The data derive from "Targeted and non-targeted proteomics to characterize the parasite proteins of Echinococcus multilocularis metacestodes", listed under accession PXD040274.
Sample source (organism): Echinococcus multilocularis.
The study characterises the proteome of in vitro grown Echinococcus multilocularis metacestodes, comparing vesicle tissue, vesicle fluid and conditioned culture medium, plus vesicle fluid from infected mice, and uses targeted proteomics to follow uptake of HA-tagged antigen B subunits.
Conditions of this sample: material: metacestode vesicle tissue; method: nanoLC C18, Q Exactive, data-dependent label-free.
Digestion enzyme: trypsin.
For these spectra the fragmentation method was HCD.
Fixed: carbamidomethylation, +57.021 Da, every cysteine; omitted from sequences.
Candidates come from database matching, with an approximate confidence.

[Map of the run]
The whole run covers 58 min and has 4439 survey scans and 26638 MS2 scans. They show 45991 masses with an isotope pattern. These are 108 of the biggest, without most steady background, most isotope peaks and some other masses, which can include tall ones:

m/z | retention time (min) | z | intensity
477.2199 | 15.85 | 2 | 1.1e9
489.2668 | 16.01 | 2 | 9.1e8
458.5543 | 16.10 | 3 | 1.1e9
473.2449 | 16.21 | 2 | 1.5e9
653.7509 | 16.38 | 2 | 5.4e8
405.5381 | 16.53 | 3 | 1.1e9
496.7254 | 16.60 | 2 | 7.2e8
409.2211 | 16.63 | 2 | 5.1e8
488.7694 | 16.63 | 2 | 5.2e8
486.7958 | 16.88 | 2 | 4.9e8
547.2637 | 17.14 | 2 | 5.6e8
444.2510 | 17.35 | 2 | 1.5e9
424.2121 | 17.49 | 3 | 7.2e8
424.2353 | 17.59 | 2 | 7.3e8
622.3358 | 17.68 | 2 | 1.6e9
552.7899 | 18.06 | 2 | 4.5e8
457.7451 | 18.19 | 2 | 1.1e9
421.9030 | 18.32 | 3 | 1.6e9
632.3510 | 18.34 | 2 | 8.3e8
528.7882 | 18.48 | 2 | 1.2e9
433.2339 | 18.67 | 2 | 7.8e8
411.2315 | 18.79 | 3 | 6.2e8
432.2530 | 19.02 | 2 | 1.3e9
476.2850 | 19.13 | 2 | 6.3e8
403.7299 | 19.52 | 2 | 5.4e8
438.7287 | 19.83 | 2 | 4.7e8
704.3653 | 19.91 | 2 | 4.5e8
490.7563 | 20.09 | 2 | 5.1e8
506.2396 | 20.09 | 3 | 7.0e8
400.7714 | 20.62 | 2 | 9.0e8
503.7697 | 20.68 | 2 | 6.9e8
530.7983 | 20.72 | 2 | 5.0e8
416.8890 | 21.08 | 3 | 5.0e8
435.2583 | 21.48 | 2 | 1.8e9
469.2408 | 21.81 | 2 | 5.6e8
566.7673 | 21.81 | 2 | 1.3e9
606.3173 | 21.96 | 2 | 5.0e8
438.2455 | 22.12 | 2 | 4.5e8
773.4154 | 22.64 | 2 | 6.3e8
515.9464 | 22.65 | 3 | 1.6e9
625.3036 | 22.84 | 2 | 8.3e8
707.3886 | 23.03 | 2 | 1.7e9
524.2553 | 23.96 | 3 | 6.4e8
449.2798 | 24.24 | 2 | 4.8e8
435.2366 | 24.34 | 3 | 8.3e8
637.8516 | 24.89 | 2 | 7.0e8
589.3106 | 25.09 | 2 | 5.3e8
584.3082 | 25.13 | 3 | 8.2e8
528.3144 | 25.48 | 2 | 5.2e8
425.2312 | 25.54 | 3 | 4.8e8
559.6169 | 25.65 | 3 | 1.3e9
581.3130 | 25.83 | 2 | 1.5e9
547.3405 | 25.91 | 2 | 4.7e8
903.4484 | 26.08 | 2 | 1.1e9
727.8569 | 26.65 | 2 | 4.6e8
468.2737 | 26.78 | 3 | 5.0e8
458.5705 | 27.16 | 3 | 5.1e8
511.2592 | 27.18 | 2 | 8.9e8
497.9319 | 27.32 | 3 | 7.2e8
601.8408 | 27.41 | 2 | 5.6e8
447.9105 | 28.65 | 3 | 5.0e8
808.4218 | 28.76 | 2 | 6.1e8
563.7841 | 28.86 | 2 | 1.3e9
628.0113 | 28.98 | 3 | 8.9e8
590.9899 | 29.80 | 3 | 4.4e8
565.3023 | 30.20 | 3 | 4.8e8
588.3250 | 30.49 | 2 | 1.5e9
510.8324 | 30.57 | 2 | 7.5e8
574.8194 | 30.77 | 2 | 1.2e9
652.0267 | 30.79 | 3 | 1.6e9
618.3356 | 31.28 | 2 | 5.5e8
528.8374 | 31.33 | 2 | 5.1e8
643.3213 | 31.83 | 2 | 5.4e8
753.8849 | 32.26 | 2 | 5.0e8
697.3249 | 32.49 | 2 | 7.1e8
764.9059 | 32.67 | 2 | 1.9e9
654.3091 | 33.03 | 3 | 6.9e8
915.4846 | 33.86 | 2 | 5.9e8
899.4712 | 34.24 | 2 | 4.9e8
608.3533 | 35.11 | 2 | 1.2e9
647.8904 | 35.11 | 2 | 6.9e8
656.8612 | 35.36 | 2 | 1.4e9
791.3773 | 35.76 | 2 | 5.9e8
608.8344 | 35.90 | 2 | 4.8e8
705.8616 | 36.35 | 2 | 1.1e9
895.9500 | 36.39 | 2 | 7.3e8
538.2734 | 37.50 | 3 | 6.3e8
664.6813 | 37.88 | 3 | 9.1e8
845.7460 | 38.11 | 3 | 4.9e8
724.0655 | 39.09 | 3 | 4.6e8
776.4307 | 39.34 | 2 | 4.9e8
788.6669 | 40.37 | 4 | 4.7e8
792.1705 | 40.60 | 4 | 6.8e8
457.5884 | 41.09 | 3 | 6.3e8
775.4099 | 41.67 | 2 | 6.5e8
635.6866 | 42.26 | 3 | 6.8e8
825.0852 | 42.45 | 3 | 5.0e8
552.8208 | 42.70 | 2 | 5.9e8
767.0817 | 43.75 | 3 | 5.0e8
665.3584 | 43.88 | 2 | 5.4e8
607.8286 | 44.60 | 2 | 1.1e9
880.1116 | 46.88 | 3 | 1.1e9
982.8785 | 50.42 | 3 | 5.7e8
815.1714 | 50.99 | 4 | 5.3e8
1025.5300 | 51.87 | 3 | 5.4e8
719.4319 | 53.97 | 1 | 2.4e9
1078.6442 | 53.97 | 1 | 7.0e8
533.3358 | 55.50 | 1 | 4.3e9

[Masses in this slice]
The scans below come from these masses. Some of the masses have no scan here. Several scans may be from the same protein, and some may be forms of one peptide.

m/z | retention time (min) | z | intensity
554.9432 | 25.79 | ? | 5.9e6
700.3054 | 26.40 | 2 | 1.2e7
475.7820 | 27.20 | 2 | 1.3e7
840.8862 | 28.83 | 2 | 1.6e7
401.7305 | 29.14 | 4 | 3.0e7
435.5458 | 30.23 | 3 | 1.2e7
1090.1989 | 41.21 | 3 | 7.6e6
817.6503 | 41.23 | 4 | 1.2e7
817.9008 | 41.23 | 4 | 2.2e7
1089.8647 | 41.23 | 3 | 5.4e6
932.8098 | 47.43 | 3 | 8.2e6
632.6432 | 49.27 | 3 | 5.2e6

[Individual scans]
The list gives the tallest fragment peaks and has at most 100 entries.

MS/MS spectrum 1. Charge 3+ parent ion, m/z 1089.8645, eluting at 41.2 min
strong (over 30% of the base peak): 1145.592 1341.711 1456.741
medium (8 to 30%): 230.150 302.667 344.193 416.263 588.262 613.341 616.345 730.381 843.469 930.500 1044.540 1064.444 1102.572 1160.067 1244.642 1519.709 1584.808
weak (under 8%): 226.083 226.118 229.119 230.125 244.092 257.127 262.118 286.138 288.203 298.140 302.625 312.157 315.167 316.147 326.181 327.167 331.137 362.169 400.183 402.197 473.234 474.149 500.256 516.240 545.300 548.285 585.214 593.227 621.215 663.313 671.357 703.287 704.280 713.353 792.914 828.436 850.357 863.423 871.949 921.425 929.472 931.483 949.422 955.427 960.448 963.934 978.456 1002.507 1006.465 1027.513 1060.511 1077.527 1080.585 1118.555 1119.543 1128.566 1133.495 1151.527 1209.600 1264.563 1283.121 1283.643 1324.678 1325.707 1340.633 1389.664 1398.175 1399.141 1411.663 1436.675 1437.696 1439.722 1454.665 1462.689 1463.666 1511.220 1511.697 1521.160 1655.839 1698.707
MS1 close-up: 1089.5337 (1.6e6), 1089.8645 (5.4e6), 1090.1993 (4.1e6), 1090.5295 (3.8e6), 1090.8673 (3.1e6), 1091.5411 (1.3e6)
Assignments:
288.20,y2 +LR
416.26,y3 +Q
545.30,y4 +E
616.35,y5 +A
730.38,y6 +N
843.47,y7 +I
930.50,y8 +S
1044.54,y9 +N
1145.59,y10 +T
1244.64,y11 +V
1341.71,y12 +P
671.36,y12^2
1456.74,y13 +D
1584.81,y14 +K
792.91,y14^2
1655.84,y15 +A
828.44,y15^2
871.95,y16^2 +S
1002.51,y18^2 +FN
1102.57,y20^2 +SL
1160.07,y21^2 +D
1209.60,y22^2 +V
1398.18,y25^2 +DDF
1462.69,y26^2 +E
1519.71,y27^2 +N
230.15,b2 +TK
344.19,b3 +N
473.23,b4 +E
588.26,b5 +D
703.29,b6 +D
850.36,b7 +F
949.42,b8 +V
1064.44,b9 +D
1264.56,b11 +SL
963.93,b17^2
713.35,y6-NH3
1027.51,y9-NH3
1128.57,y10-NH3
1324.68,y12-NH3
1439.72,y13-NH3
1389.66,y25-NH3^2
1511.22,y27-NH3^2
326.18,b3-H2O
327.17,b3-NH3
1133.50,b10-H2O
955.43,b17-NH3^2
921.43,a8
226.08,int NE-H2O
244.09,int NE
262.12,int FN
298.14,int DSL-H2O
315.17,int AKD
316.15,int DSL
362.17,int DFV
402.20,int SAKD
Potential peptides: {"TKNEDDFVDSLFNSAKDPVTNSINAEQLR": "99%"}

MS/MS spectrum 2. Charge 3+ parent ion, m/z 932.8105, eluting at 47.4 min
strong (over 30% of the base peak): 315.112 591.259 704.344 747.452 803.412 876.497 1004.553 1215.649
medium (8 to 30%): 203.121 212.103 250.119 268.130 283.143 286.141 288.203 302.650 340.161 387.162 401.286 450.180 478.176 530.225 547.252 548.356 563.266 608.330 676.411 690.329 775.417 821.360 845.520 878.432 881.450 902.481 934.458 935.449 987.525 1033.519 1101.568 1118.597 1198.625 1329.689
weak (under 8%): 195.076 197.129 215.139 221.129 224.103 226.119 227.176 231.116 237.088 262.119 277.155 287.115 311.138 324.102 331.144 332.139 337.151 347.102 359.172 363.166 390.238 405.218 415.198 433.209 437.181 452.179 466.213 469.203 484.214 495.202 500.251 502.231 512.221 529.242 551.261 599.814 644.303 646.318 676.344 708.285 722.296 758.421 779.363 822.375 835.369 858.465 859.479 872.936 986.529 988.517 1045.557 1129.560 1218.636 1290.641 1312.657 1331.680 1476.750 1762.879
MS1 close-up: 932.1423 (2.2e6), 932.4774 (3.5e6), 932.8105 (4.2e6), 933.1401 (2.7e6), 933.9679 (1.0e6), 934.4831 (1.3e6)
Assignments:
288.20,y2 +IR
401.29,y3 +I
548.36,y4 +F
676.41,y5 +Q
747.45,y6 +A
876.50,y7 +E
1004.55,y8 +Q
1118.60,y9 +N
1215.65,y10 +P
608.33,y10^2
1329.69,y11 +N
1476.75,y12 +F
881.45,y15^2 +PST
987.53,y17^2 +IV
231.12,b2 +VM
708.29,b6
934.46,b8 +LI
1033.52,b9 +V
1101.57,y9-NH3
1198.63,y10-NH3
599.81,y10-NH3^2
1312.66,y11-NH3
872.94,y15-NH3^2
203.12,a2
197.13,int VP
212.10,int NP
227.18,int LI
262.12,int FN
268.13,int PST-H2O
277.16,int YL
286.14,int PST
315.11,int PGC
324.10,int CY
340.16,int PNQ
359.17,int FNP
363.17,int TFN
390.24,int YLI
433.21,int PSTF
469.20,int PNQE
478.18,int PGCY
547.25,int PSTFN
591.26,int PGCYL
644.30,int PSTFNP
704.34,int PGCYLI
Potential peptides: {"VMPGCYLIVPSTFNPNQEAQFIIR isolated at M+2": "99%"}

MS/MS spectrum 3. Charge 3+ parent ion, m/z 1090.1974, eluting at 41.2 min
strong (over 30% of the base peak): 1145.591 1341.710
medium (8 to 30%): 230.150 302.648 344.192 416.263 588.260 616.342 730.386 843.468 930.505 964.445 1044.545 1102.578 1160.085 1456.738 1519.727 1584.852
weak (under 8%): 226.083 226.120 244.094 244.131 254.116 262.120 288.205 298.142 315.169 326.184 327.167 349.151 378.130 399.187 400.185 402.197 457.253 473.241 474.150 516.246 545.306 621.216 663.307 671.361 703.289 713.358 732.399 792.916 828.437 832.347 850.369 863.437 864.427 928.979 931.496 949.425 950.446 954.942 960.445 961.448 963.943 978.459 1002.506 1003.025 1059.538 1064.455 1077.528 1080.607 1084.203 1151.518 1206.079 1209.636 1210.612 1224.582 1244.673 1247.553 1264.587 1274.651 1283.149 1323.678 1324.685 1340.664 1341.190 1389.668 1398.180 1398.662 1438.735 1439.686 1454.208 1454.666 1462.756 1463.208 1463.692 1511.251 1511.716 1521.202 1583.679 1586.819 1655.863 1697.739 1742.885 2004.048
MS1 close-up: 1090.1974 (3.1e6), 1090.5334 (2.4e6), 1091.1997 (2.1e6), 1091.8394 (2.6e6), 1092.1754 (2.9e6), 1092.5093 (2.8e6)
Assignments:
288.21,y2 +LR
416.26,y3 +Q
545.31,y4 +E
616.34,y5 +A
730.39,y6 +N
843.47,y7 +I
930.51,y8 +S
1044.55,y9 +N
1145.59,y10 +T
1244.67,y11 +V
1341.71,y12 +P
671.36,y12^2
1456.74,y13 +D
1584.85,y14 +K
792.92,y14^2
1655.86,y15 +A
828.44,y15^2
1742.89,y16 +S
928.98,y17^2 +N
2004.05,y18 +F
1002.51,y18^2
1102.58,y20^2 +SL
1160.09,y21^2 +D
1209.64,y22^2 +V
1283.15,y23^2 +F
1340.66,y24^2 +D
1398.18,y25^2 +D
1519.73,y27^2 +NE
230.15,b2 +TK
344.19,b3 +N
473.24,b4 +E
588.26,b5 +D
703.29,b6 +D
850.37,b7 +F
949.43,b8 +V
1064.46,b9 +D
1264.59,b11 +SL
963.94,b17^2
713.36,y6-NH3
1324.69,y12-NH3
1438.74,y13-H2O
863.44,y16-NH3^2
1274.65,y23-NH3^2
1389.67,y25-NH3^2
1454.21,y26-NH3^2
326.18,b3-H2O
327.17,b3-NH3
832.35,b7-H2O
1247.55,b11-NH3
954.94,b17-H2O^2
1084.20,p-NH3^3
226.08,int NE-H2O
244.09,int NE
244.13,int KD
262.12,int FN
315.17,int AKD
349.15,int FNS
378.13,int DDF
402.20,int SAKD
474.15,int NEDD
964.45,b17^2 M+1
Potential peptides: {"TKNEDDFVDSLFNSAKDPVTNSINAEQLR isolated at M+1": "99%"}

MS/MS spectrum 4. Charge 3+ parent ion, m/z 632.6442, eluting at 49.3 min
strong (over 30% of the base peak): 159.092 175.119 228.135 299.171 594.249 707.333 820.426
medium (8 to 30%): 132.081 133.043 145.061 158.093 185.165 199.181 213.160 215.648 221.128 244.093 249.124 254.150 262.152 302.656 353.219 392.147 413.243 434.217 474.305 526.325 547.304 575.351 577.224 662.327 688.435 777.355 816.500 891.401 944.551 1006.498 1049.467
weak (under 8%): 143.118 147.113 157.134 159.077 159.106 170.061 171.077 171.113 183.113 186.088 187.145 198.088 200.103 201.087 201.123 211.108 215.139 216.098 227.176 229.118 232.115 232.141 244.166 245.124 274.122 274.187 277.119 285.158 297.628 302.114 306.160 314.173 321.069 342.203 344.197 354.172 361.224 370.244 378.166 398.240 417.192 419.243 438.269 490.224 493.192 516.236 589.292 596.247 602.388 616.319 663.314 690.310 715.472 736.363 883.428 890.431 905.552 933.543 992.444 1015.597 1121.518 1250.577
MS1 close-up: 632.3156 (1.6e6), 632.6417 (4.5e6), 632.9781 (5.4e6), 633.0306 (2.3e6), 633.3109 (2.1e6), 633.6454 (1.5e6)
Assignments:
175.12,y1 +R
274.19,y2 +V
434.22,y3 +C
594.25,y4 +C
297.63,y4^2
707.33,y5 +I
354.17,y5^2
820.43,y6 +L
1006.50,y7 +W
1121.52,y8 +D
1250.58,y9 +E
228.14,b2 +LN
299.17,b3 +A
398.24,b4 +V
890.43,b8
158.09,y1-NH3
417.19,y3-NH3
577.22,y4-NH3
690.31,y5-NH3
211.11,b2-NH3
370.24,a4
143.12,int AV-CO
171.11,int AV
183.11,int VT-H2O
186.09,int NA
199.18,int LI-CO
201.12,int VT
221.13,int TF-CO
227.18,int LI
249.12,int TF
274.12,int IC
277.12,int FE
285.16,int NAV
302.11,int DW
321.07,int CC
378.17,int TFE
392.15,int FED
493.19,int TFED
133.04,immonium C(cam)
159.09,immonium W
Potential peptides: {"LNAVTFEDWLICCVR": "99%"}
Likely interfering peptide: IVEALIDQAQQLTLVSR (3+, m/z 633.03): b2 213.16, y2 262.15, b3 342.20, b4 413.24, y4 474.31, b5 526.33, y5 575.35, y6 688.44, y7 816.50, y8 944.55, y9 1015.60

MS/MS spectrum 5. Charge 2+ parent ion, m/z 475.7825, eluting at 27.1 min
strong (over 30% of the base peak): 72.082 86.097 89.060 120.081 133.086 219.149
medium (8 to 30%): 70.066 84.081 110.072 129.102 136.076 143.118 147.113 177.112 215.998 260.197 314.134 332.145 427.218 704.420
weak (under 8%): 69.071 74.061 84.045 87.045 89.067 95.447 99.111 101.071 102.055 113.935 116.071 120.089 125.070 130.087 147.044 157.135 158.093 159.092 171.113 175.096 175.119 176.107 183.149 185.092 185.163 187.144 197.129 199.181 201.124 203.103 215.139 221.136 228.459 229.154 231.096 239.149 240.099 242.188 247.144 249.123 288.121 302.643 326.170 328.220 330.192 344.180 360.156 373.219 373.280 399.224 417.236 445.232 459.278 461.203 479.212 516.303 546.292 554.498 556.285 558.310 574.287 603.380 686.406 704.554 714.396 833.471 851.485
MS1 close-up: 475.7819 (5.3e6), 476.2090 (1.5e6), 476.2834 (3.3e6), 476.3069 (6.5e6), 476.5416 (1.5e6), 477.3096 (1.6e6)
Assignments:
147.11,y1 +K
260.20,y2 +I
373.28,y3 +I
704.42,y6 +TET
851.49,y7 +F
247.14,b2 +VF
129.10,y1-H2O
130.09,y1-NH3
242.19,y2-H2O
229.15,y4-NH3^2
686.41,y6-H2O
833.47,y7-H2O
219.15,a2
187.14,int TI-CO
197.13,int TI-H2O
203.10,int TE-CO
215.14,int TI
231.10,int TE
249.12,int FT
314.13,int TET-H2O
326.17,int ETI-H2O
328.22,int TII
332.15,int TET
344.18,int ETI
445.23,int TETI
479.21,int FTET
72.08,immonium V
74.06,immonium T
84.05,immonium E-H2O
84.08,immonium K-NH3
86.10,immonium L/I
102.06,immonium E
120.08,immonium F
Potential peptides: {"VFTETIIK": "99%"}

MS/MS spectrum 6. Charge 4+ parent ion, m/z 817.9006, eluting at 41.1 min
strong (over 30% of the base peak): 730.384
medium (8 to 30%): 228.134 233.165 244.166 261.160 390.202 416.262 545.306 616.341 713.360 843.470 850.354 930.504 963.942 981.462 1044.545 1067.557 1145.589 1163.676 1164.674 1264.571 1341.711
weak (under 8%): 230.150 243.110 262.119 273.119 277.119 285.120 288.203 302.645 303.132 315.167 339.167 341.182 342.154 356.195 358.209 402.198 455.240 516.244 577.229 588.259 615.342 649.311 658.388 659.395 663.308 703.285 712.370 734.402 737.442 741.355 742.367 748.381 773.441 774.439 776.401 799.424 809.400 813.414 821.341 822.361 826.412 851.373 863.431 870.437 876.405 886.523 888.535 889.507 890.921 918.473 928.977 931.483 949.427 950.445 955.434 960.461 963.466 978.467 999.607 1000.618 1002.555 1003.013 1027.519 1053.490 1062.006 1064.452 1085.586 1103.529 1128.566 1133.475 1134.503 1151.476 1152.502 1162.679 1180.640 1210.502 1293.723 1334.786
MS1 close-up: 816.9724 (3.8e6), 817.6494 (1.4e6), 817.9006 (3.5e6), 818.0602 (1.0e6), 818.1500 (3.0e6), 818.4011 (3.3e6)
Assignments:
288.20,y2 +LR
416.26,y3 +Q
545.31,y4 +E
616.34,y5 +A
730.38,y6 +N
843.47,y7 +I
930.50,y8 +S
1044.55,y9 +N
1145.59,y10 +T
1341.71,y12 +PV
928.98,y17^2
230.15,b2 +TK
588.26,b5 +NED
703.29,b6 +D
850.35,b7 +F
949.43,b8 +V
1064.45,b9 +D
1151.48,b10 +S
1264.57,b11 +L
963.94,b17^2
1062.01,b19^2 +PV
712.37,y6-H2O
713.36,y6-NH3
1027.52,y9-NH3
1128.57,y10-NH3
1133.48,b10-H2O
955.43,b17-NH3^2
1053.49,b19-NH3^2
1103.53,b20-H2O^2
822.36,a7
228.13,int IN
233.17,int LF-CO
261.16,int LF
262.12,int FN
273.12,int NSA
285.12,int TNS-H2O
303.13,int TNS
315.17,int AKD
341.18,int KDP
402.20,int SAKD
Potential peptides: {"TKNEDDFVDSLFNSAKDPVTNSINAEQLR isolated at M+1": "99%"}

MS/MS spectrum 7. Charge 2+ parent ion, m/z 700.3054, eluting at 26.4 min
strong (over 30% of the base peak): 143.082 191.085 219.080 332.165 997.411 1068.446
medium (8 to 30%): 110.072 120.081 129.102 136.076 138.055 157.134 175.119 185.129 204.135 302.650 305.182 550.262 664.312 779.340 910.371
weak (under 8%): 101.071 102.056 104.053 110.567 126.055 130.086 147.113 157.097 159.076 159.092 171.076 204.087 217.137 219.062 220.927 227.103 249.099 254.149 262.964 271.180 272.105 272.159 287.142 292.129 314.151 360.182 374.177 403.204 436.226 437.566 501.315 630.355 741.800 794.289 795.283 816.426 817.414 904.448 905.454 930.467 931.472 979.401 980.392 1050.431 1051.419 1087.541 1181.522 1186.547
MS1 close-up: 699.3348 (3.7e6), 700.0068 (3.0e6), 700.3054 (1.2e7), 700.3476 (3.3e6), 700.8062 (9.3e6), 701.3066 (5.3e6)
Assignments:
147.11,y1 +K
204.14,y2 +G
305.18,y3 +T
436.23,y4 +M
550.26,y5 +N
664.31,y6 +N
779.34,y7 +D
910.37,y8 +M
997.41,y9 +S
1068.45,y10 +A
1181.52,y11 +L
219.08,b2 +SM
332.17,b3 +L
403.20,b4 +A
129.10,y1-H2O
130.09,y1-NH3
979.40,y9-H2O
980.39,y9-NH3
1050.43,y10-H2O
1051.42,y10-NH3
314.15,b3-H2O
191.09,a2
157.13,int LA-CO
159.08,int AS
185.13,int LA
254.15,int LAS-H2O
272.16,int LAS
104.05,immonium M
Potential peptides: {"SMLASMDNNMTGK": "99%"}
Likely interfering peptide: QHMNGEDVVGVNGEEGGVLR (3+, m/z 699.33): y1 175.12, y5 501.32, y6 630.36, y8 816.43, y9 930.47

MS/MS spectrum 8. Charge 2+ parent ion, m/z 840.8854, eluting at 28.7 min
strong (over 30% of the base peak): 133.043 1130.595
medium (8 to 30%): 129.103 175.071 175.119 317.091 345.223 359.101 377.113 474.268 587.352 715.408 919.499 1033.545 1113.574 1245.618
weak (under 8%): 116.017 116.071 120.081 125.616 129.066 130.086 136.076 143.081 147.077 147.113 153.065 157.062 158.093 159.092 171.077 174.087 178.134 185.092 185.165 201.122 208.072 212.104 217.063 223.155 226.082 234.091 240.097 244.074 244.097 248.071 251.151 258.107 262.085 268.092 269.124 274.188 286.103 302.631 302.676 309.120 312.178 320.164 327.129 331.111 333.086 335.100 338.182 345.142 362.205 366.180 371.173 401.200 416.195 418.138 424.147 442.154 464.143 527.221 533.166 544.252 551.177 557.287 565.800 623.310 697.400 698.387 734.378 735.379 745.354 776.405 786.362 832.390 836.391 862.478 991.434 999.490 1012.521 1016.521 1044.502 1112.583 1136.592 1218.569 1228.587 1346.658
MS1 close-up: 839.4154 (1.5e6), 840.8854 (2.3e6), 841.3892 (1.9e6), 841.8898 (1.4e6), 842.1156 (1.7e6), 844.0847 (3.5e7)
Assignments:
175.12,y1 +R
274.19,y2 +V
345.22,y3 +A
474.27,y4 +E
587.35,y5 +L
715.41,y6 +Q
862.48,y7 +F
919.50,y8 +G
1033.55,y9 +N
1130.60,y10 +P
565.80,y10^2
1245.62,y11 +D
623.31,y11^2
1346.66,y12 +T
175.07,b2 +SS
335.10,b3 +C
551.18,b5 +TD
158.09,y1-NH3
697.40,y6-H2O
698.39,y6-NH3
1016.52,y9-NH3
1112.58,y10-H2O
1113.57,y10-NH3
557.29,y10-NH3^2
1228.59,y11-NH3
157.06,b2-H2O
317.09,b3-H2O
418.14,b4-H2O
533.17,b5-H2O
147.08,a2
212.10,int PN
234.09,int CT-CO
244.07,int CT-H2O
248.07,int SC
262.09,int CT
269.12,int PNG
327.13,int DPN
359.10,int CTD-H2O
377.11,int CTD
416.20,int PNGF
464.14,int SCTD
544.25,int PNGFQ
120.08,immonium F
133.04,immonium C(cam)
Potential peptides: {"SSCTDPNGFQLEAVR": "99%"}

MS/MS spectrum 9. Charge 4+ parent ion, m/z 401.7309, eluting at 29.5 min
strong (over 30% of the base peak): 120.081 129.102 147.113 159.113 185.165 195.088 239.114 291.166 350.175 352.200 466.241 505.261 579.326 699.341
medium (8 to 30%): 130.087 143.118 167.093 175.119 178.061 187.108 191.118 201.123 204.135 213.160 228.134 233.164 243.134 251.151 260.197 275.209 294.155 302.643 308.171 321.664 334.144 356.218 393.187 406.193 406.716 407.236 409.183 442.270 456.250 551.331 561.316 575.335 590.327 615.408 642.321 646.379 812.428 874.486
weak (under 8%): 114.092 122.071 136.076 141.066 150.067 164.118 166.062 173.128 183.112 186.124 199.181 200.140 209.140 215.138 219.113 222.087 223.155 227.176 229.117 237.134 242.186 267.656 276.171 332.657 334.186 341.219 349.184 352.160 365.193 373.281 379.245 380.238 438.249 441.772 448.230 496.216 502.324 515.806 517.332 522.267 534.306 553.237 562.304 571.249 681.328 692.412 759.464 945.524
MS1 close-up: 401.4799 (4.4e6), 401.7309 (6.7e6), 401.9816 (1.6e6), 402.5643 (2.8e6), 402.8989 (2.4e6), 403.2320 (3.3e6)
Assignments:
147.11,y1 +K
204.14,y2 +G
291.17,y3 +S
406.19,y4 +D
505.26,y5 +V
642.32,y6 +H
321.66,y6^2
699.34,y7 +G
350.18,y7^2
812.43,y8 +I
406.72,y8^2
456.25,y9^2 +V
239.11,b2 +TH
352.20,b3 +I
466.24,b4 +N
579.33,b5 +L
692.41,b6 +I
438.25,b12^3
129.10,y1-H2O
130.09,y1-NH3
186.12,y2-H2O
187.11,y2-NH3
195.09,y4-NH3^2
681.33,y7-H2O
334.19,b3-H2O
448.23,b4-H2O
561.32,b5-H2O
562.30,b5-NH3
551.33,a5
185.17,int IV-CO
199.18,int LI-CO
200.14,int IN-CO
209.14,int HV-CO
213.16,int IV
223.16,int HI-CO
227.18,int LI
228.13,int IN
237.13,int HV
251.15,int HI
294.16,int GHV
308.17,int IGH
341.22,int INL
352.16,int HVD
365.19,int HIN
409.18,int GHVD
Potential peptides: {"THINLIVIGHVDSGK isolated at M+1": "90%"}
Likely interfering peptide: LFADLEEIKK (3+, m/z 402.56): y2 275.21, y4 517.33, y5 646.38, y6 759.46, y7 874.49, y8 945.52

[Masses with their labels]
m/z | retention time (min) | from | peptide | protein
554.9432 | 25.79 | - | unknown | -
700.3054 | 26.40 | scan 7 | SMLASMDNNMTGK | Calpain (A0A068YBR8)
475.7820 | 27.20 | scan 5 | VFTETIIK | Calpain (A0A068YBR8)
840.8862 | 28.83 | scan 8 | SSCTDPNGFQLEAVR | Calpain (A0A068YBR8)
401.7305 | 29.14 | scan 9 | THINLIVIGHVDSGK isolated at M+1 | Elongation factor 1-alpha (A0A068YIV7)
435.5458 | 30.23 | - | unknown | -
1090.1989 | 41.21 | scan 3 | TKNEDDFVDSLFNSAKDPVTNSINAEQLR isolated at M+1 | Calpain (A0A068YBR8)
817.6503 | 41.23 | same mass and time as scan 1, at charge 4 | TKNEDDFVDSLFNSAKDPVTNSINAEQLR | Calpain (A0A068YBR8)
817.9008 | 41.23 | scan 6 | TKNEDDFVDSLFNSAKDPVTNSINAEQLR isolated at M+1 | Calpain (A0A068YBR8)
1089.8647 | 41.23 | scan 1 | TKNEDDFVDSLFNSAKDPVTNSINAEQLR | Calpain (A0A068YBR8)
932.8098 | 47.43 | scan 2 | VMPGCYLIVPSTFNPNQEAQFIIR isolated at M+2 | Calpain (A0A068YBR8)
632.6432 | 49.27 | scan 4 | LNAVTFEDWLICCVR | Calpain (A0A068YBR8)

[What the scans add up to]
- Scans 1, 2, 3, 4, 5, 6, 7 and 8: 6 peptides of Calpain (EmuJ_000719700, A0A068YBR8). These scans cover residues 520-551, 578-606, 616-643 and 707-721 of its 754 residues.